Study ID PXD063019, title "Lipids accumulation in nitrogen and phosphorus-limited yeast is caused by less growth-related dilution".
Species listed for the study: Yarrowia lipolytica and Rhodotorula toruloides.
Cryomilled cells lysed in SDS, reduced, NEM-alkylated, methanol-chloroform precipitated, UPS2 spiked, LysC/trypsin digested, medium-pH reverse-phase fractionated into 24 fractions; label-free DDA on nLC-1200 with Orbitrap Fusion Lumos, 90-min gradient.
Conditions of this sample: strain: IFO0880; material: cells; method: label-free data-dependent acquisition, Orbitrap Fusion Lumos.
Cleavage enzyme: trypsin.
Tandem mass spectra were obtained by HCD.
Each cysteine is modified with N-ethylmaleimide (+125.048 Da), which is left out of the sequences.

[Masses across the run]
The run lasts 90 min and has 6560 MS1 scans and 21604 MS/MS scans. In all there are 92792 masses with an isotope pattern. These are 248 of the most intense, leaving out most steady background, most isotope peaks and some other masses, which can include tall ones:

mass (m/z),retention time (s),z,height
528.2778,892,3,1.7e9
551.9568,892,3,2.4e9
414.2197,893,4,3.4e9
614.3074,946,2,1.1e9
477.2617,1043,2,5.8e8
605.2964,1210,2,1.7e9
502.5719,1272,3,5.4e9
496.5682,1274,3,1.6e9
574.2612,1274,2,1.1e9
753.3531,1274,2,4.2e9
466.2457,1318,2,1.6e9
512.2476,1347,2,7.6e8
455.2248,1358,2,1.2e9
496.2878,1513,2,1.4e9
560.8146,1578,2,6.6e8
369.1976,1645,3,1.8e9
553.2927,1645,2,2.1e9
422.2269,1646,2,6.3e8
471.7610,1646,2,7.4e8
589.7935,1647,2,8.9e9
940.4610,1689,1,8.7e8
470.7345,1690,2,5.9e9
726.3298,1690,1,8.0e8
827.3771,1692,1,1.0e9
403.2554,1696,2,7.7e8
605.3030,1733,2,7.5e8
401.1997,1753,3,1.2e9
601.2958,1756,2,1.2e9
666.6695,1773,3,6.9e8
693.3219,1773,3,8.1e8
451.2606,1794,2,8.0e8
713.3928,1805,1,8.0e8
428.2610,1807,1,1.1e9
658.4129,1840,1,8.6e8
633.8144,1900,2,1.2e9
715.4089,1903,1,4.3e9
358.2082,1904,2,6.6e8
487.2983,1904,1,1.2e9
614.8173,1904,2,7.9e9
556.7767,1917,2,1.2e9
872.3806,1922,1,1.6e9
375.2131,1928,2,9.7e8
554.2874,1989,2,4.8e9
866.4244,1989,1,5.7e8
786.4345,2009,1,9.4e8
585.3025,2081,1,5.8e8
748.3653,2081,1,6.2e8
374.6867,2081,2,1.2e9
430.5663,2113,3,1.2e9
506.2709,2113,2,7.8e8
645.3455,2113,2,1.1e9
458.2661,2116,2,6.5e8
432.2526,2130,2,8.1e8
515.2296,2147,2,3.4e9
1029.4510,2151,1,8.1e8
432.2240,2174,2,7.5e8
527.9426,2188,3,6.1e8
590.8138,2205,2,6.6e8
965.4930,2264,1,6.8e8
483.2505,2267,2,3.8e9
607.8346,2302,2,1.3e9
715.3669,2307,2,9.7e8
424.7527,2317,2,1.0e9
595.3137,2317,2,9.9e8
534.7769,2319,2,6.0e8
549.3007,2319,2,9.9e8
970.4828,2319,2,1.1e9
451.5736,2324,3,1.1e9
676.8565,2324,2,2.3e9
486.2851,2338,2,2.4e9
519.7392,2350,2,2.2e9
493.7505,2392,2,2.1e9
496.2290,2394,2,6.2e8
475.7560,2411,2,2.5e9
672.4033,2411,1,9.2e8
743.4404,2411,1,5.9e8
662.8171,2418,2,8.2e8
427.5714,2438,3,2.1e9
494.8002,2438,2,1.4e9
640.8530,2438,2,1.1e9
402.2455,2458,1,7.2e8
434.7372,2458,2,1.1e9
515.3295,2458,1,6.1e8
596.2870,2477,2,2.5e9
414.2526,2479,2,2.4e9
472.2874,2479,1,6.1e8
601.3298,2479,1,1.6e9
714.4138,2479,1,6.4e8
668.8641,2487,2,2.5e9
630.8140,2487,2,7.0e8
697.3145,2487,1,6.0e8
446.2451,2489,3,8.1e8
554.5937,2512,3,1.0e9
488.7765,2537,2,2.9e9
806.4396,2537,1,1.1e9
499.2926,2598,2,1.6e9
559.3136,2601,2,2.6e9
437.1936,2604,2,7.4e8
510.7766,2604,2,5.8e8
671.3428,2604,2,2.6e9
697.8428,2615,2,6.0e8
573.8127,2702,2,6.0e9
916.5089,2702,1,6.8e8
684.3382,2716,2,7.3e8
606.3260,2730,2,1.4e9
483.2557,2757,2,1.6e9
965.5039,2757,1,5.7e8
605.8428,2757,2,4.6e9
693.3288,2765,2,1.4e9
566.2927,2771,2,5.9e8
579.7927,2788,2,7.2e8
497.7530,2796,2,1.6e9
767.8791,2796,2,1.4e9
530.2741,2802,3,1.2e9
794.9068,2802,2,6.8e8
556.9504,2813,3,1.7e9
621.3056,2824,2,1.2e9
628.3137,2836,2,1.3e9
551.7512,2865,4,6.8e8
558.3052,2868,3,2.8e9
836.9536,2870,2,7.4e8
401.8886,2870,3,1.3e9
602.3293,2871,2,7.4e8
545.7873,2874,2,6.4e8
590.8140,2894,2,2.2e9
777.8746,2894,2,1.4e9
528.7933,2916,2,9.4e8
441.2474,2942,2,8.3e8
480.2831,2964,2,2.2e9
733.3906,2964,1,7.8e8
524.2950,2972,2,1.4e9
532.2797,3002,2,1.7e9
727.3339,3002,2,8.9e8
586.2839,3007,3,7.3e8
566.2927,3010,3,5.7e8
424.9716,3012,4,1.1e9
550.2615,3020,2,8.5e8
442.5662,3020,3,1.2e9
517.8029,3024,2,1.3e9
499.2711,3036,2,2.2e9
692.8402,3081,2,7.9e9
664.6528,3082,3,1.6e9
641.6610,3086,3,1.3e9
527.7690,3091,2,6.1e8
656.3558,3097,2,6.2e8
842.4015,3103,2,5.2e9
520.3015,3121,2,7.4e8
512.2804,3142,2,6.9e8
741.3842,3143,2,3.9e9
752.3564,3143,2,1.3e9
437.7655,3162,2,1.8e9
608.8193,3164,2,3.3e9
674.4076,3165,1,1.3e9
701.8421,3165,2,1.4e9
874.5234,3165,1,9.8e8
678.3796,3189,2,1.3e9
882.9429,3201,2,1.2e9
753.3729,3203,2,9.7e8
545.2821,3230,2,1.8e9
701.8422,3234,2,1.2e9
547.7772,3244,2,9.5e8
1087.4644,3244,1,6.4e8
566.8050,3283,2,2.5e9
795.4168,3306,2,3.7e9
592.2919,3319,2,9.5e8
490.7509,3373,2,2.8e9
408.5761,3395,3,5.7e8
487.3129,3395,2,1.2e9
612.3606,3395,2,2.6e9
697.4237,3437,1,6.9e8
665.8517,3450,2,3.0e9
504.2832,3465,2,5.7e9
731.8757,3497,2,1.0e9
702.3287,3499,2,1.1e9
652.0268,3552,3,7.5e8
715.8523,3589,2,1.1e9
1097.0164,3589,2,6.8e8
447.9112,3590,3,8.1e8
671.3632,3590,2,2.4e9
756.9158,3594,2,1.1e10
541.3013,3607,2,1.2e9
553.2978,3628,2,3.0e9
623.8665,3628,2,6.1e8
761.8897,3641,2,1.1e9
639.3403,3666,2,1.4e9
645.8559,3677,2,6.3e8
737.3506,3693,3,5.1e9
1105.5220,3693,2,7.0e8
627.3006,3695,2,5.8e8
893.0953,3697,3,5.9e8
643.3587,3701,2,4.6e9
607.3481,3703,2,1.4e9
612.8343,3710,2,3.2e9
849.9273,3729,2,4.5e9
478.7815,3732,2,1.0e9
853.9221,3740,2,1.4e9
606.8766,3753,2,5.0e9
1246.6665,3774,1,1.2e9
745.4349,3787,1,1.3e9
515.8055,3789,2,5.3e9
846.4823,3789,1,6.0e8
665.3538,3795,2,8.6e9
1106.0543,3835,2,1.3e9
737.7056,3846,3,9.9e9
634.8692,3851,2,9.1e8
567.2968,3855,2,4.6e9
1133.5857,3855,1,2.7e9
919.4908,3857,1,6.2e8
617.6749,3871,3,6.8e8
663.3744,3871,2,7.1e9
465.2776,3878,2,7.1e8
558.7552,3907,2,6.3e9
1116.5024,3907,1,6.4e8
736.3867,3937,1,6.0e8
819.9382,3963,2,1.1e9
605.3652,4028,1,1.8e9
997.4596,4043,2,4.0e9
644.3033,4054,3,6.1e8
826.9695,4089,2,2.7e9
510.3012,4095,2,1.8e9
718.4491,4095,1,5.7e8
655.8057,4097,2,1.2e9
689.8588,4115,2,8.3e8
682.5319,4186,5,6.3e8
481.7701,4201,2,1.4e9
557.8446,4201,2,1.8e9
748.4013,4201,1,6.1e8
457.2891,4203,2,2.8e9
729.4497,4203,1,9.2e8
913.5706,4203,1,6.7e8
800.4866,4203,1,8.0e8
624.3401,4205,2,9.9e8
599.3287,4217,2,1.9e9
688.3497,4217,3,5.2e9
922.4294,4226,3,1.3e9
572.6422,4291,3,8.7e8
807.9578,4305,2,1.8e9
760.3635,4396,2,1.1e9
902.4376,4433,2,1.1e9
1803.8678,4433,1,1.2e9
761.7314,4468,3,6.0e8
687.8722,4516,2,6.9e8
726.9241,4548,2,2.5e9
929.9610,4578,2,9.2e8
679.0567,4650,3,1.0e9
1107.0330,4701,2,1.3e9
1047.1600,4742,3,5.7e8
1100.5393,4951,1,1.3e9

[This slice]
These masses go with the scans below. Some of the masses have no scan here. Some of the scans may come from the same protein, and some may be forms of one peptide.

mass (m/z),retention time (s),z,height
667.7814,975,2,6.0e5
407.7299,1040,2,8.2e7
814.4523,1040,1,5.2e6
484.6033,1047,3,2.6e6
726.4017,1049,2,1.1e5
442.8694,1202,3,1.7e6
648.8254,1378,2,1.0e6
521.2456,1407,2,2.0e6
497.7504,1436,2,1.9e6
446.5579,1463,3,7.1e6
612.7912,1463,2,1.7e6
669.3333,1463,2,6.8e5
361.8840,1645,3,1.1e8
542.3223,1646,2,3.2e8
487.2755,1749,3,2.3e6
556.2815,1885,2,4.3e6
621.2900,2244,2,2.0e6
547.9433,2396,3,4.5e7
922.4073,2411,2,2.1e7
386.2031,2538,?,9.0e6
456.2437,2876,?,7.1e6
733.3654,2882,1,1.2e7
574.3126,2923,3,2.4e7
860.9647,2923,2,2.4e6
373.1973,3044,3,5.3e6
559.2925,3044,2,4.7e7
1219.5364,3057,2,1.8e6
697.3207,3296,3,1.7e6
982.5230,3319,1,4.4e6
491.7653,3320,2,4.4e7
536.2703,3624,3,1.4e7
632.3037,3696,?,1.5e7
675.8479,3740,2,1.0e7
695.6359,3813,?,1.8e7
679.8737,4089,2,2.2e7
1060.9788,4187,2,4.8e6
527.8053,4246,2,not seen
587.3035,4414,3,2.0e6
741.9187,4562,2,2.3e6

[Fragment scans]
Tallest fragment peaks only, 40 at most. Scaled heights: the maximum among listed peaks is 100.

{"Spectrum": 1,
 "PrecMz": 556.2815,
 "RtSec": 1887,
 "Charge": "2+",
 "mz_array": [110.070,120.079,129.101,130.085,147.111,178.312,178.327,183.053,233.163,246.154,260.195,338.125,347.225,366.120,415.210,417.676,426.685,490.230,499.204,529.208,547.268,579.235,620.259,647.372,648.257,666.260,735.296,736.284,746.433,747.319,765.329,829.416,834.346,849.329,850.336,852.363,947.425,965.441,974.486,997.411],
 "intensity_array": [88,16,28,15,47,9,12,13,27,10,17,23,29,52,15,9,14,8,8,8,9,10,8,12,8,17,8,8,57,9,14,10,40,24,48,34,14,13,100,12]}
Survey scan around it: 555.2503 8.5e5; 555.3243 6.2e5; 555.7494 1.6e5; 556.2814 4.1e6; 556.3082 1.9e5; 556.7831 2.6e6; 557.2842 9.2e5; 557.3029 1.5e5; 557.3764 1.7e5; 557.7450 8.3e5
Assignments:
| m/z | ion |
|---|---|
| 147.111 | y1 |
| 260.195 | y2 |
| 347.225 | y3 |
| 647.372 | y6 |
| 746.433 | y7 |
| 974.486 | y8 |
| 366.120 | b2 |
| 579.235 | b4 |
| 666.260 | b5 |
| 765.329 | b6 |
| 852.363 | b7 |
| 426.685 | b7²⁺ |
| 965.441 | b8 |
| 129.101 | y1-H2O |
| 130.085 | y1-NH3 |
| 648.257 | b5-H2O |
| 747.319 | b6-H2O |
| 834.346 | b7-H2O |
| 417.676 | b7-H2O²⁺ |
| 947.425 | b8-H2O |
| 338.125 | a2 |
| 547.268 | p-H2O²⁺ |
| 110.070 | imm H |
Candidate: HCVNSVSIK (very strong)
Source protein: Peptide-methionine (R)-S-oxide reductase (FGENESH: predicted gene_1.701, A0A0K3C8N3)

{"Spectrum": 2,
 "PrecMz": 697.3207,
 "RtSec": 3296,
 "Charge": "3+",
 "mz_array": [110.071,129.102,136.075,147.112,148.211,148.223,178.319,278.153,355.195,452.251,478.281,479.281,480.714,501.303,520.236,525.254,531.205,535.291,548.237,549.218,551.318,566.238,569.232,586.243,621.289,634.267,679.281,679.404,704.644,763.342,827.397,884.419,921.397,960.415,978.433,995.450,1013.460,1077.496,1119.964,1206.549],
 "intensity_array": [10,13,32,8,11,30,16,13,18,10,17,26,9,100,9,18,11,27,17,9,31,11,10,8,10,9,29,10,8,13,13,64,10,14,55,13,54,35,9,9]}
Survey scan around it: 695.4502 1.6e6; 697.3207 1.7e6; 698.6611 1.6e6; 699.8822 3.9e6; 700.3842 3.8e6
Assignments:
| m/z | ion |
|---|---|
| 147.112 | y1 |
| 278.153 | y2 |
| 535.291 | y5 |
| 827.397 | y7 |
| 884.419 | y8 |
| 1013.460 | y9 |
| 763.342 | b6 |
| 978.433 | b9 |
| 1077.496 | b10 |
| 1206.549 | b11 |
| 129.102 | y1-H2O |
| 995.450 | y9-H2O |
| 960.415 | b9-H2O |
| 480.714 | b9-H2O²⁺ |
| 110.071 | imm H |
| 136.075 | imm Y |
Candidate: YELHGYGTGVEGEYSAVMK (very strong)
Source protein: MTH1187/YkoF-like protein (AAT19DRAFT_15441, A0A2T0A775)

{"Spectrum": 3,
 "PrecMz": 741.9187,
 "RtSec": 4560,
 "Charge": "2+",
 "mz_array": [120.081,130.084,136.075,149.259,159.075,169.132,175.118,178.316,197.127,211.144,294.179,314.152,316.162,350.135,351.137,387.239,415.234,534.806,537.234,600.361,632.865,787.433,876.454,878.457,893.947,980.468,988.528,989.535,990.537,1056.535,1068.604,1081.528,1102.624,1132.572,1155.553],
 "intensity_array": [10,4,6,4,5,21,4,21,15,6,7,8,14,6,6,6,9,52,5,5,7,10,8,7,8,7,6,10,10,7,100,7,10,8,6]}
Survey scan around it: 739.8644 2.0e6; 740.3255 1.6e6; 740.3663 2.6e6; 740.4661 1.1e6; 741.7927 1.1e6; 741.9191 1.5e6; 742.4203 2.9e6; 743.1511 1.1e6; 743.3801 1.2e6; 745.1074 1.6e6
Assignments:
| m/z | ion |
|---|---|
| 175.118 | y1 |
| 787.433 | y7 |
| 1068.604 | y10 |
| 534.806 | y10²⁺ |
| 632.865 | y12²⁺ |
| 316.162 | b3 |
| 415.234 | b4 |
| 387.239 | a4 |
| 169.132 | internal PV-CO |
| 197.127 | internal PV |
| 294.179 | internal PVP |
| 120.081 | imm F |
Candidate: FAPVPALSTPDLVR (strong)
Source protein: General negative regulator of transcription subunit 1 (AAT19DRAFT_13623, A0A2T0AC32)

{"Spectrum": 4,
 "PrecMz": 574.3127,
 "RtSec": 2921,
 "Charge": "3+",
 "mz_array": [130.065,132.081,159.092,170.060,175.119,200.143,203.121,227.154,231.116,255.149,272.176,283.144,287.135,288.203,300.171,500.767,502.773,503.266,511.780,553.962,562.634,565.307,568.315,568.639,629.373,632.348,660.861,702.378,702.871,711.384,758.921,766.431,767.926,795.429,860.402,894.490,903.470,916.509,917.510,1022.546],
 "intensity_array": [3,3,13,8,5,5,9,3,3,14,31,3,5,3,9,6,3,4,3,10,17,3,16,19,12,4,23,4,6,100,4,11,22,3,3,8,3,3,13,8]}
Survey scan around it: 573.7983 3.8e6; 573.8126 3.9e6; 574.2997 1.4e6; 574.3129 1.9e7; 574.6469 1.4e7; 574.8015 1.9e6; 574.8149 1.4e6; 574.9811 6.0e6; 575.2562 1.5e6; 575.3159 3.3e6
Assignments:
| m/z | ion |
|---|---|
| 175.119 | y1 |
| 629.373 | y6 |
| 766.431 | y7 |
| 894.490 | y8 |
| 1022.546 | y9 |
| 511.780 | y9²⁺ |
| 568.315 | y10²⁺ |
| 632.348 | y11²⁺ |
| 660.861 | y12²⁺ |
| 711.384 | y13²⁺ |
| 767.926 | y14²⁺ |
| 300.171 | b2 |
| 503.266 | y9-NH3²⁺ |
| 702.378 | y13-H2O²⁺ |
| 702.871 | y13-NH3²⁺ |
| 758.921 | y14-H2O²⁺ |
| 272.176 | a2 |
| 568.639 | p-NH3³⁺ |
| 287.135 | internal TGQ |
| 159.092 | imm W |
Candidate: WLTGQIQQHGGQLVR (very strong)
Source protein: General negative regulator of transcription subunit 1 (AAT19DRAFT_13623, A0A2T0AC32)

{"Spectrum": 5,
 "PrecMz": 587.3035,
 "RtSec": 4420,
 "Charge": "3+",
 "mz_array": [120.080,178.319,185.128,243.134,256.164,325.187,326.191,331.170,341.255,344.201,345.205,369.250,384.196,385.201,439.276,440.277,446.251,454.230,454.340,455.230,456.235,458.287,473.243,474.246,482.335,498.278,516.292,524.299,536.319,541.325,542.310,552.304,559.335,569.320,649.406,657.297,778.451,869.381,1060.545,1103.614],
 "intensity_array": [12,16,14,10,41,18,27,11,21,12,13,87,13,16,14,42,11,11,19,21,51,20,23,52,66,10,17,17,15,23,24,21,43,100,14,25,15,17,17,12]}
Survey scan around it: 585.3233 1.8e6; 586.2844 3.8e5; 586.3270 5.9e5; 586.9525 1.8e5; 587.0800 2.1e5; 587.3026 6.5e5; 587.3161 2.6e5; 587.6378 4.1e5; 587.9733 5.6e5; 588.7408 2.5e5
Assignments:
| m/z | ion |
|---|---|
| 536.319 | y4 |
| 649.406 | y5 |
| 778.451 | y6 |
| 1103.614 | y9 |
| 552.304 | y9²⁺ |
| 657.297 | b7 |
| 869.381 | b9 |
| 120.080 | imm F |
Candidate: RGDAAGEPDLELFLTR (strong)
Source protein: BY PROTMAP: gi|472587717|gb|EMS25213.1| protein of centromere protein Cenp-O family [Rhodosporidium toruloides NP11] gi|647398776|emb|CDR43010.1| RHTO0S07e06480g1_1 [Rhodosporidium toruloides] (FGENESH: predicted gene_7.198, A0A0K3CH76)

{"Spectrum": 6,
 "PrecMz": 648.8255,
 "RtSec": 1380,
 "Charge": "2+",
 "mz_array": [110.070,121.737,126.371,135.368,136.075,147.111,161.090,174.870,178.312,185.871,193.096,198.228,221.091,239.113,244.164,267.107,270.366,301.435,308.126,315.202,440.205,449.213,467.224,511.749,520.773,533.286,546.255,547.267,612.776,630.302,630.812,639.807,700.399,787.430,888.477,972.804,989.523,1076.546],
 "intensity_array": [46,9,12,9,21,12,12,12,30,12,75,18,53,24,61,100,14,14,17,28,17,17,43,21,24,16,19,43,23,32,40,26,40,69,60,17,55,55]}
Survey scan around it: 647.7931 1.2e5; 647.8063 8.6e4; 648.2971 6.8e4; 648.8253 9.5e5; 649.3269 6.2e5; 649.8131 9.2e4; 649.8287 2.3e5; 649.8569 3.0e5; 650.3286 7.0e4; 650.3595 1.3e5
Assignments:
| m/z | ion |
|---|---|
| 147.111 | y1 |
| 244.164 | y2 |
| 315.202 | y3 |
| 700.399 | y7 |
| 787.430 | y8 |
| 888.477 | y9 |
| 989.523 | y10 |
| 1076.546 | y11 |
| 221.091 | b2 |
| 308.126 | b3 |
| 193.096 | a2 |
| 136.075 | imm Y |
Candidate: GYSTTSGTQVAPK (very strong)
Source protein: PrpF protein (FGENESH: predicted gene_16.120, A0A0K3CQF9)

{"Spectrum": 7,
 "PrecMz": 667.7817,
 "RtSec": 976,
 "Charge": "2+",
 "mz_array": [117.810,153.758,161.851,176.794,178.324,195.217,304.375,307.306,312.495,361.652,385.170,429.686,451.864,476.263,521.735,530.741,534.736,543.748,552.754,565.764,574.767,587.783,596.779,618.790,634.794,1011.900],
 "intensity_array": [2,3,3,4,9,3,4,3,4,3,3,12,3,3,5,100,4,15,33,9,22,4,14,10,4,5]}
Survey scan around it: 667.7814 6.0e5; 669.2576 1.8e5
Assignments: none made
Candidate: no reliable match

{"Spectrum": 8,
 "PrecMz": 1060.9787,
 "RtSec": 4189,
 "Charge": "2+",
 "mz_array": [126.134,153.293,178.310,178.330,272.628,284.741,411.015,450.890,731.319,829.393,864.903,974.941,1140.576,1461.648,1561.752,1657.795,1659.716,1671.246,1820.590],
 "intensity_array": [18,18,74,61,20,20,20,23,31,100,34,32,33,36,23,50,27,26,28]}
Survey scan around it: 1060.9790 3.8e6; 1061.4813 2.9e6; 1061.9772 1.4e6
Assignments: none made
Candidate: none found

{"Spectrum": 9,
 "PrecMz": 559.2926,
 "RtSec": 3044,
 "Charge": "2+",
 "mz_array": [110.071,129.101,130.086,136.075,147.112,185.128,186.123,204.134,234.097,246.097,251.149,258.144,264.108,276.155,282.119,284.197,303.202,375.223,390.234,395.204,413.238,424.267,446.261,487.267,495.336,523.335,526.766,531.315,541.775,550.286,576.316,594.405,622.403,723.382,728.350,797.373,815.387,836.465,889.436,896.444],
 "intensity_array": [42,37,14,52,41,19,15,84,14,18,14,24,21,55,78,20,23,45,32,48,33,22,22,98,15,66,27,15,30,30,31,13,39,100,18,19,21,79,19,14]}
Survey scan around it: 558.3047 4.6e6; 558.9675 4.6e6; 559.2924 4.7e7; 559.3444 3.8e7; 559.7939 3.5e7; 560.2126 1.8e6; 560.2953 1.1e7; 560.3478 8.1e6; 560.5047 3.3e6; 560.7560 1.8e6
Assignments:
| m/z | ion |
|---|---|
| 147.112 | y1 |
| 204.134 | y2 |
| 303.202 | y3 |
| 390.234 | y4 |
| 576.316 | y5 |
| 723.382 | y6 |
| 836.465 | y7 |
| 487.267 | y8²⁺ |
| 282.119 | b3 |
| 395.204 | b4 |
| 728.350 | b6 |
| 815.387 | b7 |
| 129.101 | y1-H2O |
| 130.086 | y1-NH3 |
| 186.123 | y2-H2O |
| 264.108 | b3-H2O |
| 797.373 | b7-H2O |
| 896.444 | b8-H2O |
| 550.286 | p-H2O²⁺ |
| 251.149 | internal HL |
| 110.071 | imm H |
Candidate: GSHLFWSVGK (very strong)
Source protein: BY PROTMAP: gi|342319659|gb|EGU11606.1| WD-repeat-containing protein [Rhodotorula glutinis ATCC 204091] (FGENESH: predicted gene_6.259, A0A0K3CJV1)

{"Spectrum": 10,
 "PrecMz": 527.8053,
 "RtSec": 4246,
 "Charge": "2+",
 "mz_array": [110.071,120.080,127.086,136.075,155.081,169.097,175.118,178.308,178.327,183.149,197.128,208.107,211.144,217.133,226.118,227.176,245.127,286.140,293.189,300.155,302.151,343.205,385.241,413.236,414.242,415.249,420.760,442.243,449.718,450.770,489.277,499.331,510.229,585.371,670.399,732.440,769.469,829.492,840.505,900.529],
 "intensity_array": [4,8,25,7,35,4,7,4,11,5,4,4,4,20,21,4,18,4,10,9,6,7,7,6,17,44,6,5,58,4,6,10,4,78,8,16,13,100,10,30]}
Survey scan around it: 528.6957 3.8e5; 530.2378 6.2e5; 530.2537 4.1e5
Assignments: none made
Candidate: no peptide assigned

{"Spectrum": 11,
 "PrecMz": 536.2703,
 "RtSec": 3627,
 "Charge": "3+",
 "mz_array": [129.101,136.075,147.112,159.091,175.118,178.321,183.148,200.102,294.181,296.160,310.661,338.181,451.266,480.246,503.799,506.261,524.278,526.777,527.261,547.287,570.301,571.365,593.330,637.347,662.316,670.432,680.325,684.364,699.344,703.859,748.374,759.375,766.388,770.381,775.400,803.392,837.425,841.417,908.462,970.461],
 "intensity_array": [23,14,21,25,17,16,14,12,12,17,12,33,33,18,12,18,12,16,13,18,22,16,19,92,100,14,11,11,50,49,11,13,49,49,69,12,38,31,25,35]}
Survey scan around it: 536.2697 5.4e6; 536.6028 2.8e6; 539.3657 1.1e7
Assignments:
| m/z | ion |
|---|---|
| 175.118 | y1 |
| 338.181 | y2 |
| 451.266 | y3 |
| 637.347 | y4 |
| 766.388 | y5 |
| 837.425 | y6 |
| 908.462 | y7 |
| 570.301 | b5 |
| 699.344 | b6 |
| 770.381 | b7 |
| 841.417 | b8 |
| 970.461 | b9 |
| 310.661 | y4-NH3²⁺ |
| 748.374 | y5-H2O |
| 136.075 | imm Y |
| 159.091 | imm W |
Candidate: DRLNAEAAEWIYR (very strong)
Source protein: BY PROTMAP: gi|342319659|gb|EGU11606.1| WD-repeat-containing protein [Rhodotorula glutinis ATCC 204091] (FGENESH: predicted gene_6.259, A0A0K3CJV1)

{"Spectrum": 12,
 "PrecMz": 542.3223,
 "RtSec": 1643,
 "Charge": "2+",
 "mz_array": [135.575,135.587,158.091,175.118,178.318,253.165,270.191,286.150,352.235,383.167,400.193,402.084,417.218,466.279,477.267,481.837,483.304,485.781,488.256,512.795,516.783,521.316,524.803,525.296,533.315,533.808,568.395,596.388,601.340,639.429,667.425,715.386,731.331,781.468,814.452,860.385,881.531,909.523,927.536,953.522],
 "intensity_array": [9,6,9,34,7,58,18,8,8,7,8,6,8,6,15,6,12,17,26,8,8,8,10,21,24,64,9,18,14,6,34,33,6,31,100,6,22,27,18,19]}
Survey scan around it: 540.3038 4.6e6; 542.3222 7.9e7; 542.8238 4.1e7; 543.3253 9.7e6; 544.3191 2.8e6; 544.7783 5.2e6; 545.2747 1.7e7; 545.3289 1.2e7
Assignments:
| m/z | ion |
|---|---|
| 175.118 | y1 |
| 417.218 | y3 |
| 488.256 | y4 |
| 601.340 | y5 |
| 715.386 | y6 |
| 814.452 | y7 |
| 485.781 | y8²⁺ |
| 270.191 | b2 |
| 483.304 | b4 |
| 596.388 | b5 |
| 667.425 | b6 |
| 781.468 | b7 |
| 909.523 | b8 |
| 158.091 | y1-NH3 |
| 286.150 | y2-NH3 |
| 400.193 | y3-NH3 |
| 953.522 | y8-NH3 |
| 477.267 | y8-NH3²⁺ |
| 253.165 | b2-NH3 |
| 352.235 | b3-NH3 |
| 466.279 | b4-NH3 |
| 568.395 | a5 |
| 639.429 | a6 |
| 881.531 | a8 |
| 533.315 | p-H2O²⁺ |
| 533.808 | p-NH3²⁺ |
Candidate: IRVNIANQR (very strong)
Source protein: FGENESH: predicted gene_11.96 protein (FGENESH: predicted gene_11.96, A0A0K3CJ98)

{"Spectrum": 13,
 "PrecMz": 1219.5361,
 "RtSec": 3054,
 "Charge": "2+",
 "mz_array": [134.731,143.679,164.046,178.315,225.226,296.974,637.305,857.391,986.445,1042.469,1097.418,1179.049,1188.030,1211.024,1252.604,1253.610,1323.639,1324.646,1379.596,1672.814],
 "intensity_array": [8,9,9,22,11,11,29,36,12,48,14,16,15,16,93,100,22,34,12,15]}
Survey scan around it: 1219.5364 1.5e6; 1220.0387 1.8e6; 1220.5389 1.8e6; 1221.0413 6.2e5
Assignments:
| m/z | ion |
|---|---|
| 637.305 | y7 |
| 857.391 | y9 |
| 1042.469 | y12 |
| 1252.604 | y14 |
| 1323.639 | y15 |
| 1097.418 | b11-H2O |
| 1211.024 | p-NH3²⁺ |
| 1253.610 | y14 M+1 |
| 1324.646 | y15 M+1 |
Candidate: EGSSFSTASNM(+15.99)APLGGAGYGGGYGAR (weak)
Source protein: Transcription elongation factor SPT5 (FGENESH: predicted gene_1.697, A0A0K3CCG1), if the peptide is right

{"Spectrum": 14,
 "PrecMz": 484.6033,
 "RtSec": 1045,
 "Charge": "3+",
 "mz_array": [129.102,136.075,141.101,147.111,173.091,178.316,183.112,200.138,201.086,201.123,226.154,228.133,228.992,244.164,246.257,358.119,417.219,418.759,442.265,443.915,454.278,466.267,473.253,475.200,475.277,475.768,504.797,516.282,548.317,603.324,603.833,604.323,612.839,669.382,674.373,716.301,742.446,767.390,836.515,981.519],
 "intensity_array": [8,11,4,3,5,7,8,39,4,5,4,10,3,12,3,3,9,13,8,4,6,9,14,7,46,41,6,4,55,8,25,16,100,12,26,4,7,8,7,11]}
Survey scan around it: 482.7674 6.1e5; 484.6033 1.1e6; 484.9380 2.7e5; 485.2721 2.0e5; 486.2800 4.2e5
Assignments:
| m/z | ion |
|---|---|
| 147.111 | y1 |
| 244.164 | y2 |
| 836.515 | y7 |
| 418.759 | y7²⁺ |
| 454.278 | y8²⁺ |
| 504.797 | y9²⁺ |
| 548.317 | y10²⁺ |
| 612.839 | y11²⁺ |
| 669.382 | y12²⁺ |
| 228.133 | b2 |
| 129.102 | y1-H2O |
| 226.154 | y2-H2O |
| 603.833 | y11-H2O²⁺ |
| 604.323 | y11-NH3²⁺ |
| 200.138 | a2 |
| 173.091 | internal TA |
Candidate: NLESTAPRPNKPK (very strong)
Source protein: Transcription elongation factor SPT5 (FGENESH: predicted gene_1.697, A0A0K3CCG1)

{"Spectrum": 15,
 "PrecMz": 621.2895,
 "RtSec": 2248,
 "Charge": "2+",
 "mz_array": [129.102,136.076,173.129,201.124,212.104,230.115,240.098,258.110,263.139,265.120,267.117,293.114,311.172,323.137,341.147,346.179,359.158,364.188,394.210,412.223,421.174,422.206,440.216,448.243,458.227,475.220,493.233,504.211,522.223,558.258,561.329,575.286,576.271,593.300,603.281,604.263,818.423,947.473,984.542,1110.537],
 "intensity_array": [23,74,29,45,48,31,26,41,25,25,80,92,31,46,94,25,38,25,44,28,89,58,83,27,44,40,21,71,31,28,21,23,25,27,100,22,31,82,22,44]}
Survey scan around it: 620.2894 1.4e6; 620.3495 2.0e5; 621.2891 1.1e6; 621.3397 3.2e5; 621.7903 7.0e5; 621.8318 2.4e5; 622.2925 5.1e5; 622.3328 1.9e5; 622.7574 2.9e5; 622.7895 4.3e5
Assignments:
| m/z | ion |
|---|---|
| 448.243 | y4 |
| 561.329 | y5 |
| 818.423 | y7 |
| 947.473 | y8 |
| 1110.537 | y9 |
| 129.102 | y1-H2O |
| 267.117 | a2 |
| 421.174 | internal YEQ |
| 458.227 | internal QEIS |
| 136.076 | imm Y |
Candidate: MYEQEISVDK (very strong)
Source protein: General negative regulator of transcription subunit 1 (AAT19DRAFT_13623, A0A2T0AC32)

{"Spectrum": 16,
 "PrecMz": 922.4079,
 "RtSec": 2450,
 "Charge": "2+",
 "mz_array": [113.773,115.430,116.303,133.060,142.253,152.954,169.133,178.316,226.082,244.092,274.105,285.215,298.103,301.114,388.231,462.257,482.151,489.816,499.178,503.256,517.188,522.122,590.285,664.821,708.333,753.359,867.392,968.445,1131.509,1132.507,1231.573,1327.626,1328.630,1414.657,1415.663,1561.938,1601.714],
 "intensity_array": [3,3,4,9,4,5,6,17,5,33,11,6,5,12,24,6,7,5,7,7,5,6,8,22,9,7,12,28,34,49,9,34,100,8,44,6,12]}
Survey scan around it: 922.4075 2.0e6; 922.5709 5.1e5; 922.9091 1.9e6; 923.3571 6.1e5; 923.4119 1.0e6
Assignments:
| m/z | ion |
|---|---|
| 388.231 | y4 |
| 503.256 | y5 |
| 590.285 | y6 |
| 753.359 | y7 |
| 867.392 | y8 |
| 968.445 | y9 |
| 1131.509 | y10 |
| 1327.626 | y12 |
| 1414.657 | y13 |
| 244.092 | b2 |
| 301.114 | b3 |
| 517.188 | b5 |
| 226.082 | b2-H2O |
| 499.178 | b5-H2O |
| 274.105 | internal GES |
Candidate: DQGESPVYTNYSN(+0.98)GGVR (very strong)
Source protein: Proteophosphoglycan 5 (FGENESH: predicted gene_7.190, A0A0K3CDY4)

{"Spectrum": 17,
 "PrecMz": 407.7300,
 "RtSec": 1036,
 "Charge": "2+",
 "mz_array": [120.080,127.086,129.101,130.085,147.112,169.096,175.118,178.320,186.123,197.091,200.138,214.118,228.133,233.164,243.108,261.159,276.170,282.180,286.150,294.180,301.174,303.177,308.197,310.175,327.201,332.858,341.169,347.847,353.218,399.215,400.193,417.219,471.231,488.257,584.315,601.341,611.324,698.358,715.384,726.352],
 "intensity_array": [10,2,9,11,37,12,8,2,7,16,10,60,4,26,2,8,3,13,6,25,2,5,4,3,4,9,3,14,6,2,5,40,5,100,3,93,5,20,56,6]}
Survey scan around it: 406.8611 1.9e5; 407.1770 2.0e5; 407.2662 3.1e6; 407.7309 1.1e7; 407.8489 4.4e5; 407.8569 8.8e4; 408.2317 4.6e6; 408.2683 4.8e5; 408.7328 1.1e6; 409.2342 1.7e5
Compared with scan 12, the neutral mass is about 269.18 Da lighter. The peaks in common include scan 12's y1, y3, y4, y5 and y6. Shifted by that mass: scan 12's b4 to 214.118 (b2 here), b5 to 327.201 (b3 here).
Assignments:
| m/z | ion |
|---|---|
| 175.118 | y1 |
| 303.177 | y2 |
| 417.219 | y3 |
| 488.257 | y4 |
| 601.341 | y5 |
| 301.174 | y5²⁺ |
| 715.384 | y6 |
| 214.118 | b2 |
| 327.201 | b3 |
| 286.150 | y2-NH3 |
| 400.193 | y3-NH3 |
| 471.231 | y4-NH3 |
| 584.315 | y5-NH3 |
| 698.358 | y6-NH3 |
| 197.091 | b2-NH3 |
| 310.175 | b3-NH3 |
| 186.123 | a2 |
| 399.215 | p-NH3²⁺ |
| 200.138 | internal NI-CO |
| 228.133 | internal NI |
| 243.108 | internal NQ |
Candidate: VNIANQR (very strong)
Source protein: FGENESH: predicted gene_11.96 protein (FGENESH: predicted gene_11.96, A0A0K3CJ98)

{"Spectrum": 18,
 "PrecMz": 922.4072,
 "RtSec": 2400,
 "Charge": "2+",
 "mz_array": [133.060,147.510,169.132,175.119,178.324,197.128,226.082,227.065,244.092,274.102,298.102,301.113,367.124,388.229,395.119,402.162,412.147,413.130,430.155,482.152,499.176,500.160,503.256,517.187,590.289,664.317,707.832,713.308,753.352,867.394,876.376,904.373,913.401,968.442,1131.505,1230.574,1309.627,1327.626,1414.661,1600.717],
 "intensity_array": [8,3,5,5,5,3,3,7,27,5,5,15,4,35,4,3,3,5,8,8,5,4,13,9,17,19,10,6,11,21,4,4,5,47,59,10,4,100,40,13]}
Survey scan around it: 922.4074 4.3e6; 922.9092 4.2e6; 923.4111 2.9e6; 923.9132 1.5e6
Same precursor as scan 16. The peaks in common include scan 16's y5, y6, y7, y8, y9, y10, y12 and y13.
Assignments:
| m/z | ion |
|---|---|
| 175.119 | y1 |
| 388.229 | y4 |
| 503.256 | y5 |
| 590.289 | y6 |
| 753.352 | y7 |
| 867.394 | y8 |
| 968.442 | y9 |
| 1131.505 | y10 |
| 1230.574 | y11 |
| 1327.626 | y12 |
| 664.317 | y12²⁺ |
| 1414.661 | y13 |
| 707.832 | y13²⁺ |
| 1600.717 | y15 |
| 244.092 | b2 |
| 301.113 | b3 |
| 430.155 | b4 |
| 517.187 | b5 |
| 713.308 | b7 |
| 876.376 | b8 |
| 1309.627 | y12-H2O |
| 226.082 | b2-H2O |
| 227.065 | b2-NH3 |
| 412.147 | b4-H2O |
| 413.130 | b4-NH3 |
| 499.176 | b5-H2O |
| 500.160 | b5-NH3 |
| 402.162 | a4 |
| 913.401 | p-H2O²⁺ |
| 169.132 | internal PV-CO |
| 197.128 | internal PV |
| 274.102 | internal GES |
Candidate: DQGESPVYTNYSN(+0.98)GGVR (very strong)
Source protein: Proteophosphoglycan 5 (FGENESH: predicted gene_7.190, A0A0K3CDY4)

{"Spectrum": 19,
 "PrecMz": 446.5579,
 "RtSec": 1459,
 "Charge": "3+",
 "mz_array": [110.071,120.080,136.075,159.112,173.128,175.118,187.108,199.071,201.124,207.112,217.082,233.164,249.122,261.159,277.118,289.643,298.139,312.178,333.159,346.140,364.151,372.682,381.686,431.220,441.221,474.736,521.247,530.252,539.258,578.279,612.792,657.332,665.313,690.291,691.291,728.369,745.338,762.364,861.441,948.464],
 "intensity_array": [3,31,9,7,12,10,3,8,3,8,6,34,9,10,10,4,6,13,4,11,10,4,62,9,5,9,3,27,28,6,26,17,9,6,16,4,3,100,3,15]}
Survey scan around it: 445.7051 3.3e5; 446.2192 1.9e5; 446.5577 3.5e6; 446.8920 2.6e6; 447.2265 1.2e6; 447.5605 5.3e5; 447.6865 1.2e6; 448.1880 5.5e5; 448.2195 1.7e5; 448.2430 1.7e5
Assignments:
| m/z | ion |
|---|---|
| 175.118 | y1 |
| 312.178 | y2 |
| 441.221 | y3 |
| 578.279 | y4 |
| 289.643 | y4²⁺ |
| 665.313 | y5 |
| 333.159 | y5²⁺ |
| 762.364 | y6 |
| 381.686 | y6²⁺ |
| 861.441 | y7 |
| 431.220 | y7²⁺ |
| 948.464 | y8 |
| 474.736 | y8²⁺ |
| 539.258 | y9²⁺ |
| 612.792 | y10²⁺ |
| 261.159 | b2 |
| 745.338 | y6-NH3 |
| 372.682 | y6-H2O²⁺ |
| 530.252 | y9-H2O²⁺ |
| 233.164 | a2 |
| 159.112 | internal SV-CO |
| 187.108 | internal SV |
| 199.071 | internal ES-H2O |
| 217.082 | internal ES |
| 249.122 | internal FE-CO |
| 277.118 | internal FE |
| 346.140 | internal FES-H2O |
| 364.151 | internal FES |
| 110.071 | imm H |
| 120.080 | imm F |
Candidate: IFESVPSHEHR (very strong)
Source protein: Proteophosphoglycan ppg4 (FGENESH: predicted gene_12.99, A0A0K3CM82)

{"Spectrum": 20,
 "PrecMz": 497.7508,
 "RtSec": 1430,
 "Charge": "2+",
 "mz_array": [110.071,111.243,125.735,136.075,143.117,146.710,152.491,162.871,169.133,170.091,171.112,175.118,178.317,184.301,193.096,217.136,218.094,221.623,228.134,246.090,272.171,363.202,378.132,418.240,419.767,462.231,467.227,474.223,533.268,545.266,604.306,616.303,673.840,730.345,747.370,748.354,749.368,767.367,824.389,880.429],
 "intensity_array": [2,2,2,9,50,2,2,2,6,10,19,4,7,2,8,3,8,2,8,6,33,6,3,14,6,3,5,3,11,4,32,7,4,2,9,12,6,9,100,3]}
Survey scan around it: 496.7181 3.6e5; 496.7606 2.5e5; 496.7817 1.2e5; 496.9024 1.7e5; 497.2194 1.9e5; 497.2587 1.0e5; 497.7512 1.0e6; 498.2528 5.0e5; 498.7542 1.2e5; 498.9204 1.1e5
Assignments:
| m/z | ion |
|---|---|
| 175.118 | y1 |
| 418.240 | y4 |
| 533.268 | y5 |
| 604.306 | y6 |
| 767.367 | y7 |
| 824.389 | y8 |
| 171.112 | b2 |
| 228.134 | b3 |
| 462.231 | b5 |
| 143.117 | a2 |
| 136.075 | imm Y |
Candidate: AVGYADGSVR (very strong)
Source protein: BY PROTMAP: gi|342319659|gb|EGU11606.1| WD-repeat-containing protein [Rhodotorula glutinis ATCC 204091] (FGENESH: predicted gene_6.259, A0A0K3CJV1)

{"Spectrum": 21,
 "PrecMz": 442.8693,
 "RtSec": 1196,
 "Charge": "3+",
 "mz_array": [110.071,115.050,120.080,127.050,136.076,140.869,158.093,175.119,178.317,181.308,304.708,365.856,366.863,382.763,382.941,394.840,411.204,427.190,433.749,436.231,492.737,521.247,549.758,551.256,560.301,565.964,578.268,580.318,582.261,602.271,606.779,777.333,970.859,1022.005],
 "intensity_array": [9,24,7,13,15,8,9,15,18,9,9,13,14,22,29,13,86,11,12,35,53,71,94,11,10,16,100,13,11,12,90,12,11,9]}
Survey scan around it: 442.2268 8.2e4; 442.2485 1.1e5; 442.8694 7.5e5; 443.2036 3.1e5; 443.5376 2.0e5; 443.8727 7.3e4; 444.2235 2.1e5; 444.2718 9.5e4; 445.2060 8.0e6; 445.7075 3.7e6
Assignments:
| m/z | ion |
|---|---|
| 175.119 | y1 |
| 436.231 | y4 |
| 551.256 | y5 |
| 411.204 | y8²⁺ |
| 492.737 | y9²⁺ |
| 521.247 | y10²⁺ |
| 549.758 | y11²⁺ |
| 578.268 | y12²⁺ |
| 606.779 | y13²⁺ |
| 115.050 | b2 |
| 158.093 | y1-NH3 |
| 120.080 | imm F |
| 136.076 | imm Y |
Candidate: GGGGGGYGGRN(+0.98)GFGR (very strong)
Source protein: Transcription elongation factor SPT5 (FGENESH: predicted gene_1.697, A0A0K3CCG1)

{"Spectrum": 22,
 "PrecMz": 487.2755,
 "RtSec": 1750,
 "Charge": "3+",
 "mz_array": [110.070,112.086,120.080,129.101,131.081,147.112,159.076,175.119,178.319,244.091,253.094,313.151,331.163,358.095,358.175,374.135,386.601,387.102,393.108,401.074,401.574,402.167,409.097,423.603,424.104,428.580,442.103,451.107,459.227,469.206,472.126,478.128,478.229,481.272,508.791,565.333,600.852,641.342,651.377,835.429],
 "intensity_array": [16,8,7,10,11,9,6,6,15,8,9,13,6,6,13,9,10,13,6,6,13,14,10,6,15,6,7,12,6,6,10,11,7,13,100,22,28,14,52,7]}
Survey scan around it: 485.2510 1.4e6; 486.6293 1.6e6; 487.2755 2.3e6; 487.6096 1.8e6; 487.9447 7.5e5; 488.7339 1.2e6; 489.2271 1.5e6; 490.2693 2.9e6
Assignments:
| m/z | ion |
|---|---|
| 175.119 | y1 |
| 508.791 | y9²⁺ |
| 565.333 | y10²⁺ |
| 600.852 | y11²⁺ |
| 651.377 | y12²⁺ |
| 159.076 | b2 |
| 331.163 | b4 |
| 313.151 | b4-H2O |
| 131.081 | a2 |
| 481.272 | p-H2O³⁺ |
| 110.070 | imm H |
| 112.086 | imm R-NH3 |
Candidate: SATAIPHRPSPLGR (strong)
Source protein: Proteophosphoglycan ppg4 (FGENESH: predicted gene_12.99, A0A0K3CM82)

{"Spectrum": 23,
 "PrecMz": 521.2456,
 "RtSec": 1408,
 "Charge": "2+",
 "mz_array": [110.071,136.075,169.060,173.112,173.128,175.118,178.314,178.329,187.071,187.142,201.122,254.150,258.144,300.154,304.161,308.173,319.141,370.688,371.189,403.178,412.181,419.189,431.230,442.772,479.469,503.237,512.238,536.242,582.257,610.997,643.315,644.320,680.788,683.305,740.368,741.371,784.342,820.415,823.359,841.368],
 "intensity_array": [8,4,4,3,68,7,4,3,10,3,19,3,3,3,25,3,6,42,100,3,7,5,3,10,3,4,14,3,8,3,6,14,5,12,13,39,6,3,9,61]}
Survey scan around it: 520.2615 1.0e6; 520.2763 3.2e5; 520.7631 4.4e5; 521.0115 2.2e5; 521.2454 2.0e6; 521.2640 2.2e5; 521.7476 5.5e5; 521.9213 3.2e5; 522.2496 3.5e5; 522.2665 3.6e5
Assignments:
| m/z | ion |
|---|---|
| 175.118 | y1 |
| 304.161 | y2 |
| 419.189 | y3 |
| 582.257 | y4 |
| 683.305 | y5 |
| 784.342 | y6 |
| 841.368 | y7 |
| 201.122 | b2 |
| 258.144 | b3 |
| 823.359 | y7-H2O |
| 412.181 | y7-H2O²⁺ |
| 173.128 | a2 |
| 512.238 | p-H2O²⁺ |
| 136.075 | imm Y |
Candidate: SLGTTYDER (very strong)
Source protein: Prohibitin (Rt10032_c11g4493, A0A511KKS8)

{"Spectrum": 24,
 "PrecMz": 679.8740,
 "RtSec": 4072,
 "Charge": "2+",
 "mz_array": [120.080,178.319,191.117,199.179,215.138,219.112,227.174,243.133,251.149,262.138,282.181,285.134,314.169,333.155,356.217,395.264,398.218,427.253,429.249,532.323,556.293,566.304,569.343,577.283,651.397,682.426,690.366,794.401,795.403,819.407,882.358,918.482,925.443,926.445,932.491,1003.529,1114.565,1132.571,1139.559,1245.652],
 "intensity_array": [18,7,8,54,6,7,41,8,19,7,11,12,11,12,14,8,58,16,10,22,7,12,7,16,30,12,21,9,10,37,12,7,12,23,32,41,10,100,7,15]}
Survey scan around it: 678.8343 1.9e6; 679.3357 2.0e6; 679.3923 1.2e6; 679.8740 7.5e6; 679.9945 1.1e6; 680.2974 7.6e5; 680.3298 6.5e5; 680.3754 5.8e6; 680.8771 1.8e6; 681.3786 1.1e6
Assignments:
| m/z | ion |
|---|---|
| 262.138 | y2 |
| 577.283 | y5 |
| 690.366 | y6 |
| 819.407 | y7 |
| 932.491 | y8 |
| 1003.529 | y9 |
| 1132.571 | y10 |
| 1245.652 | y11 |
| 227.174 | b2 |
| 356.217 | b3 |
| 427.253 | b4 |
| 1114.565 | y10-H2O |
| 199.179 | a2 |
| 215.138 | internal LE-CO |
| 243.133 | internal LE |
| 314.169 | internal LEA |
Candidate: ILEALEISEVDK (very strong)
Source protein: BY PROTMAP: gi|342319659|gb|EGU11606.1| WD-repeat-containing protein [Rhodotorula glutinis ATCC 204091] (FGENESH: predicted gene_6.259, A0A0K3CJV1)

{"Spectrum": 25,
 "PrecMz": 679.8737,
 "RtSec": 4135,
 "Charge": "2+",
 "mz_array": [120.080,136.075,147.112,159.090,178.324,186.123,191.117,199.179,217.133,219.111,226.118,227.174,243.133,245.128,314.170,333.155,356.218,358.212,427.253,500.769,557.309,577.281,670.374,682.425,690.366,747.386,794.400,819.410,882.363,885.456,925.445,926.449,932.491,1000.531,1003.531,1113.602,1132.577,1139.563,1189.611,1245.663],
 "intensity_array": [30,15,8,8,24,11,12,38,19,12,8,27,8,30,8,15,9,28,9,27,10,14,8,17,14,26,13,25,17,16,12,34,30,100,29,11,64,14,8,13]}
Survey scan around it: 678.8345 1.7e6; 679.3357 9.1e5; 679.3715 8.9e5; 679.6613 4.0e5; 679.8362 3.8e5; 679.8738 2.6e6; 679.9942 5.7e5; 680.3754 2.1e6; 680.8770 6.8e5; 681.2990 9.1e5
Same precursor as scan 24. Recurring here: scan 24's b4, y5, y6, y7, y8, y9, y10 and y11.
Assignments:
| m/z | ion |
|---|---|
| 147.112 | y1 |
| 577.281 | y5 |
| 690.366 | y6 |
| 819.410 | y7 |
| 932.491 | y8 |
| 1003.531 | y9 |
| 1132.577 | y10 |
| 1245.663 | y11 |
| 227.174 | b2 |
| 356.218 | b3 |
| 427.253 | b4 |
| 199.179 | a2 |
| 314.170 | internal LEA |
Candidate: ILEALEISEVDK (very strong)
Source protein: BY PROTMAP: gi|342319659|gb|EGU11606.1| WD-repeat-containing protein [Rhodotorula glutinis ATCC 204091] (FGENESH: predicted gene_6.259, A0A0K3CJV1)

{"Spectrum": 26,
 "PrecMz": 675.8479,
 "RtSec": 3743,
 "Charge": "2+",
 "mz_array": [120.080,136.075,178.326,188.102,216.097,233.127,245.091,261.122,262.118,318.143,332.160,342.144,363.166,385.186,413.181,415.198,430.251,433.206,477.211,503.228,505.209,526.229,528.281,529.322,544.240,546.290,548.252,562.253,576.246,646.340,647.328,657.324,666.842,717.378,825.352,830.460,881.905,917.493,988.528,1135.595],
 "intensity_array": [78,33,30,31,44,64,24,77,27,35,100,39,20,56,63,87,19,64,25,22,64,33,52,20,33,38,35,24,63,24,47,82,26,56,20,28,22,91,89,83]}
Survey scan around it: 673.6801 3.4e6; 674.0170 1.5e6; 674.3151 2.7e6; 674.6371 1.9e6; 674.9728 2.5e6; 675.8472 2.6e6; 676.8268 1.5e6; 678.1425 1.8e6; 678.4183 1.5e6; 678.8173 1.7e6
Assignments:
| m/z | ion |
|---|---|
| 646.340 | y6 |
| 717.378 | y7 |
| 830.460 | y8 |
| 917.493 | y9 |
| 988.528 | y10 |
| 1135.595 | y11 |
| 216.097 | b2 |
| 363.166 | b3 |
| 503.228 | b5-H2O |
| 188.102 | a2 |
| 666.842 | p-H2O²⁺ |
| 120.080 | imm F |
Candidate: NTFASLAEAAEVK (very strong)
Source protein: RHTO0S06e11804g1_1 (RHTO0S_06e11804g, A0A061AXH4)

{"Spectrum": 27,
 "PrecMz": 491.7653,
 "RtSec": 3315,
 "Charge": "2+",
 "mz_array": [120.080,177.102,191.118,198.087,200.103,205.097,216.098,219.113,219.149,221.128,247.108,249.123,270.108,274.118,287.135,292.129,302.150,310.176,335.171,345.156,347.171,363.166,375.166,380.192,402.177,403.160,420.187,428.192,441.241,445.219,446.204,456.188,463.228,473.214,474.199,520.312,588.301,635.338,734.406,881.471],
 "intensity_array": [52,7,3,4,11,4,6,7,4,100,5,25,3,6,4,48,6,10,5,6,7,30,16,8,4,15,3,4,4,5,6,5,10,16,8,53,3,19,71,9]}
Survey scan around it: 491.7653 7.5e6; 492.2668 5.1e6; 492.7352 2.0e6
Assignments:
| m/z | ion |
|---|---|
| 310.176 | y2 |
| 520.312 | y4 |
| 635.338 | y5 |
| 734.406 | y6 |
| 881.471 | y7 |
| 441.241 | y7²⁺ |
| 249.123 | b2 |
| 221.128 | a2 |
| 120.080 | imm F |
Candidate: TFVDPLYK (very strong)
Source protein: Proteophosphoglycan 5 (FGENESH: predicted gene_7.190, A0A0K3CDY4)

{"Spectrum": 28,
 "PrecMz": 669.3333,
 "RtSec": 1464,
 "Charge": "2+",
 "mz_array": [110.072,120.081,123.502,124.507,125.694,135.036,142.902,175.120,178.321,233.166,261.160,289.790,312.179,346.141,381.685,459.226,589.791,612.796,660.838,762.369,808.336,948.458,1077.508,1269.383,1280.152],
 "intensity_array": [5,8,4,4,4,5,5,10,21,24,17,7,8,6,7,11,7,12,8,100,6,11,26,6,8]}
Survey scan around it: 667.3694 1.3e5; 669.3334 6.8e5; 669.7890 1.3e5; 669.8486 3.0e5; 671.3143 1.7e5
Same neutral mass as scan 19, at another charge and at about the same time. Recurring here: scan 19's b2, y1, y2, y6, y6²⁺, y8 and y10²⁺.
Assignments:
| m/z | ion |
|---|---|
| 175.120 | y1 |
| 312.179 | y2 |
| 762.369 | y6 |
| 381.685 | y6²⁺ |
| 948.458 | y8 |
| 1077.508 | y9 |
| 612.796 | y10²⁺ |
| 261.160 | b2 |
| 459.226 | b4-H2O |
| 233.166 | a2 |
| 110.072 | imm H |
| 120.081 | imm F |
Candidate: IFESVPSHEHR (very strong)
Source protein: Proteophosphoglycan ppg4 (FGENESH: predicted gene_12.99, A0A0K3CM82)

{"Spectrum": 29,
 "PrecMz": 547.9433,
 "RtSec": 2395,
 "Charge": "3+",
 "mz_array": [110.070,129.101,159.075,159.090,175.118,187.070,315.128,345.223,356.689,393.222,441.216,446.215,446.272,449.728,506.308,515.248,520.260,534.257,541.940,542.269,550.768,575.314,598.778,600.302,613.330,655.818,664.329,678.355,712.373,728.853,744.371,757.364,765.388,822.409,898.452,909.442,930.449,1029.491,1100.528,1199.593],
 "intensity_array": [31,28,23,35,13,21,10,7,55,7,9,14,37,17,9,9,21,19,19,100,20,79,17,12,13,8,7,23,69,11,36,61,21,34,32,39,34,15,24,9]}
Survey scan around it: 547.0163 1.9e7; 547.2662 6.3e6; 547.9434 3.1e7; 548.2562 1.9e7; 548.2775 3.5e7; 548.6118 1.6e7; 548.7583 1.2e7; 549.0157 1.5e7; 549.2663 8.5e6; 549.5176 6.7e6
Assignments:
| m/z | ion |
|---|---|
| 175.118 | y1 |
| 345.223 | y3 |
| 446.272 | y4 |
| 575.314 | y5 |
| 712.373 | y6 |
| 356.689 | y6²⁺ |
| 898.452 | y7 |
| 449.728 | y7²⁺ |
| 1029.491 | y8 |
| 515.248 | y8²⁺ |
| 1100.528 | y9 |
| 550.768 | y9²⁺ |
| 1199.593 | y10 |
| 600.302 | y10²⁺ |
| 664.329 | y11²⁺ |
| 728.853 | y12²⁺ |
| 757.364 | y13²⁺ |
| 613.330 | b6 |
| 744.371 | b7 |
| 930.449 | b8 |
| 534.257 | b9²⁺ |
| 598.778 | b10²⁺ |
| 441.216 | y7-NH3²⁺ |
| 655.818 | y11-NH3²⁺ |
| 541.940 | p-H2O³⁺ |
| 542.269 | p-NH3³⁺ |
| 159.075 | internal TG |
| 315.128 | internal GEQ |
| 110.070 | imm H |
| 159.090 | imm W |
Candidate: KGEQVAMWHETGLR (very strong)
Source protein: BY PROTMAP: gi|342319659|gb|EGU11606.1| WD-repeat-containing protein [Rhodotorula glutinis ATCC 204091] (FGENESH: predicted gene_6.259, A0A0K3CJV1)
Probably mixed in: DASGSGDLAFR, charge 2, m/z 548.26; its peaks: b2 187.070, y3 393.222, y4 506.308, y6 678.355, y7 765.388, y8 822.409, y9 909.442

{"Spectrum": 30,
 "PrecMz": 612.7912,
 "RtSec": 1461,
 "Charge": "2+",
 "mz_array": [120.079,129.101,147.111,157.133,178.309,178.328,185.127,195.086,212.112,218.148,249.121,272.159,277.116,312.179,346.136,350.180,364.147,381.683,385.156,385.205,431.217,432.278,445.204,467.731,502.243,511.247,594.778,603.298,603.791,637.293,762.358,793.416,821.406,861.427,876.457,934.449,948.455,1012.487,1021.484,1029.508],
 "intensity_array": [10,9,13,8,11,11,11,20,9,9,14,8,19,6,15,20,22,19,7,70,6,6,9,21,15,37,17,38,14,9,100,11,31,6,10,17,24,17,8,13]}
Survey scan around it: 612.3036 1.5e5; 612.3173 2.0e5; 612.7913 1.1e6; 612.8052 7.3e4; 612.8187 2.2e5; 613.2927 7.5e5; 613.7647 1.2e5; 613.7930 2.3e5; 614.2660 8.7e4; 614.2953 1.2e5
Against scan 19, this peptide measures about 113.08 Da lighter. The two peak together, so the shorter may have broken off the longer in the ion source. The peaks in common include that scan's y2, y6, y6²⁺, y7, y7²⁺ and y8.
Assignments:
| m/z | ion |
|---|---|
| 312.179 | y2 |
| 762.358 | y6 |
| 381.683 | y6²⁺ |
| 861.427 | y7 |
| 431.217 | y7²⁺ |
| 948.455 | y8 |
| 277.116 | b2 |
| 364.147 | b3 |
| 346.136 | b3-H2O |
| 445.204 | b4-H2O |
| 249.121 | a2 |
| 120.079 | imm F |
Candidate: FESVPSHEHR (moderate)
Source protein: Proteophosphoglycan ppg4 (FGENESH: predicted gene_12.99, A0A0K3CM82), if the peptide is right

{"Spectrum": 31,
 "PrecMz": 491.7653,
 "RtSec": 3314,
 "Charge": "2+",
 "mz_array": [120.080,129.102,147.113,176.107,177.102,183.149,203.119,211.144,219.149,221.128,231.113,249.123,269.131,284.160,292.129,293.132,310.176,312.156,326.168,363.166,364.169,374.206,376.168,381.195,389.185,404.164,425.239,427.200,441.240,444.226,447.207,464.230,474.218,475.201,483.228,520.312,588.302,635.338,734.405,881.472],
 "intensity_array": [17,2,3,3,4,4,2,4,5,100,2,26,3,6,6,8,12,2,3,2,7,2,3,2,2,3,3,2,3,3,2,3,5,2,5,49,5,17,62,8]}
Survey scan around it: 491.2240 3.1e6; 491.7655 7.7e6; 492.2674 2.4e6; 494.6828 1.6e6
Same precursor as scan 27 and at about the same time. The peaks in common include scan 27's b2, y2, y4, y5, y6, y7 and y7²⁺.
Assignments:
| m/z | ion |
|---|---|
| 147.113 | y1 |
| 310.176 | y2 |
| 520.312 | y4 |
| 635.338 | y5 |
| 734.405 | y6 |
| 881.472 | y7 |
| 441.240 | y7²⁺ |
| 249.123 | b2 |
| 129.102 | y1-H2O |
| 231.113 | b2-H2O |
| 221.128 | a2 |
| 183.149 | internal PL-CO |
| 211.144 | internal PL |
| 312.156 | internal VDP |
| 326.168 | internal DPL |
| 374.206 | internal PLY |
| 425.239 | internal VDPL |
| 120.080 | imm F |
Candidate: TFVDPLYK (very strong)
Source protein: Proteophosphoglycan 5 (FGENESH: predicted gene_7.190, A0A0K3CDY4)

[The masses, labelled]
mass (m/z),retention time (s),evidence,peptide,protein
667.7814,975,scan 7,not assigned,-
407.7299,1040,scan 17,VNIANQR,FGENESH: predicted gene_11.96 protein (A0A0K3CJ98)
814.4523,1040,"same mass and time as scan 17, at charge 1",VNIANQR,FGENESH: predicted gene_11.96 protein (A0A0K3CJ98)
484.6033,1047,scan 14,NLESTAPRPNKPK,Transcription elongation factor SPT5 (A0A0K3CCG1)
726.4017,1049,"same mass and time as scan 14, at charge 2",NLESTAPRPNKPK,Transcription elongation factor SPT5 (A0A0K3CCG1)
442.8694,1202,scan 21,GGGGGGYGGRN(+0.98)GFGR,Transcription elongation factor SPT5 (A0A0K3CCG1)
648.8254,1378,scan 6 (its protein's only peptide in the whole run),GYSTTSGTQVAPK,PrpF protein (A0A0K3CQF9) (rests on one peptide)
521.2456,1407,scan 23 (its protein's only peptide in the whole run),SLGTTYDER,Prohibitin (A0A511KKS8) (rests on one peptide)
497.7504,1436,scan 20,AVGYADGSVR,BY PROTMAP: gi|342319659|gb|EGU11606.1| WD-repeat-containing protein [Rhodotorula glutinis ATCC 204091] (A0A0K3CJV1)
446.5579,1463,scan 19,IFESVPSHEHR,Proteophosphoglycan ppg4 (A0A0K3CM82)
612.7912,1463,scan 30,FESVPSHEHR (uncertain),"Proteophosphoglycan ppg4 (A0A0K3CM82), if the peptide is right"
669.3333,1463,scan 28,IFESVPSHEHR,Proteophosphoglycan ppg4 (A0A0K3CM82)
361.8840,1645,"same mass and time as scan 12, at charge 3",IRVNIANQR,FGENESH: predicted gene_11.96 protein (A0A0K3CJ98)
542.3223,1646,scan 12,IRVNIANQR,FGENESH: predicted gene_11.96 protein (A0A0K3CJ98)
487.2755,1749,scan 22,SATAIPHRPSPLGR,Proteophosphoglycan ppg4 (A0A0K3CM82)
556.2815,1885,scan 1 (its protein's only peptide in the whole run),HCVNSVSIK,Peptide-methionine (R)-S-oxide reductase (A0A0K3C8N3) (rests on one peptide)
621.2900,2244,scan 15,MYEQEISVDK,General negative regulator of transcription subunit 1 (A0A2T0AC32)
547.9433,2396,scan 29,KGEQVAMWHETGLR,BY PROTMAP: gi|342319659|gb|EGU11606.1| WD-repeat-containing protein [Rhodotorula glutinis ATCC 204091] (A0A0K3CJV1)
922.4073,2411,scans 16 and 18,DQGESPVYTNYSN(+0.98)GGVR,Proteophosphoglycan 5 (A0A0K3CDY4)
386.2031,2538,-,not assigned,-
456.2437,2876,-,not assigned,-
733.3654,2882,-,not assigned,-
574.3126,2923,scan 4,WLTGQIQQHGGQLVR,General negative regulator of transcription subunit 1 (A0A2T0AC32)
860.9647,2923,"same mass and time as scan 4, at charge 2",WLTGQIQQHGGQLVR,General negative regulator of transcription subunit 1 (A0A2T0AC32)
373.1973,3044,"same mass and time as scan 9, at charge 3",GSHLFWSVGK,BY PROTMAP: gi|342319659|gb|EGU11606.1| WD-repeat-containing protein [Rhodotorula glutinis ATCC 204091] (A0A0K3CJV1)
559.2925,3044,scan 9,GSHLFWSVGK,BY PROTMAP: gi|342319659|gb|EGU11606.1| WD-repeat-containing protein [Rhodotorula glutinis ATCC 204091] (A0A0K3CJV1)
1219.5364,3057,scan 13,EGSSFSTASNM(+15.99)APLGGAGYGGGYGAR (uncertain),"Transcription elongation factor SPT5 (A0A0K3CCG1), if the peptide is right"
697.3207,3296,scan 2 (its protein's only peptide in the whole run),YELHGYGTGVEGEYSAVMK,MTH1187/YkoF-like protein (A0A2T0A775) (rests on one peptide)
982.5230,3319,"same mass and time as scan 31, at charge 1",TFVDPLYK,Proteophosphoglycan 5 (A0A0K3CDY4)
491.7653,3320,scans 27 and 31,TFVDPLYK,Proteophosphoglycan 5 (A0A0K3CDY4)
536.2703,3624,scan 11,DRLNAEAAEWIYR,BY PROTMAP: gi|342319659|gb|EGU11606.1| WD-repeat-containing protein [Rhodotorula glutinis ATCC 204091] (A0A0K3CJV1)
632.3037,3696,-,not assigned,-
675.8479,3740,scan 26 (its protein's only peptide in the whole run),NTFASLAEAAEVK,RHTO0S06e11804g1_1 (A0A061AXH4) (rests on one peptide)
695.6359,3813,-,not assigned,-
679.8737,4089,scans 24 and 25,ILEALEISEVDK,BY PROTMAP: gi|342319659|gb|EGU11606.1| WD-repeat-containing protein [Rhodotorula glutinis ATCC 204091] (A0A0K3CJV1)
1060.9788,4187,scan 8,not assigned,-
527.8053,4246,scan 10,not assigned,-
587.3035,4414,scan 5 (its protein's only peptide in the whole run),RGDAAGEPDLELFLTR,BY PROTMAP: gi|472587717|gb|EMS25213.1| protein of centromere protein Cenp-O family [Rhodosporidium toruloides NP11] gi|647398776|emb|CDR43010.1| RHTO0S07e06480g1_1 [Rhodosporidium toruloides] (A0A0K3CH76) (rests on one peptide)
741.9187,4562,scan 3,FAPVPALSTPDLVR,General negative regulator of transcription subunit 1 (A0A2T0AC32)

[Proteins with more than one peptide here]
- Scans 3, 4 and 15: 3 peptides of General negative regulator of transcription subunit 1 (AAT19DRAFT_13623, A0A2T0AC32). These scans cover residues 7-20, 367-381 and 486-495 of its 2001 residues.
- Scans 9, 11, 20, 24, 25 and 29: 5 peptides of BY PROTMAP: gi|342319659|gb|EGU11606.1| WD-repeat-containing protein [Rhodotorula glutinis ATCC 204091] (FGENESH: predicted gene_6.259, A0A0K3CJV1). These scans cover residues 43-56, 73-82, 691-700, 814-825 and 1345-1357 of its 2125 residues.
- Scans 12 and 17: 2 peptides of FGENESH: predicted gene_11.96 protein (FGENESH: predicted gene_11.96, A0A0K3CJ98). These scans cover residues 74-82 of its 206 residues.
- Scans 14 and 21: 2 peptides of Transcription elongation factor SPT5 (FGENESH: predicted gene_1.697, A0A0K3CCG1). These scans cover residues 727-739 and 847-861 of its 1315 residues. Scan 13 may belong here too.
- Scans 16, 18, 27 and 31: 2 peptides of Proteophosphoglycan 5 (FGENESH: predicted gene_7.190, A0A0K3CDY4). These scans cover residues 47-63 and 322-329 of its 538 residues.
- Scans 19, 22 and 28: 2 peptides of Proteophosphoglycan ppg4 (FGENESH: predicted gene_12.99, A0A0K3CM82). These scans cover residues 329-342 and 780-790 of its 989 residues. Scan 30 may belong here too.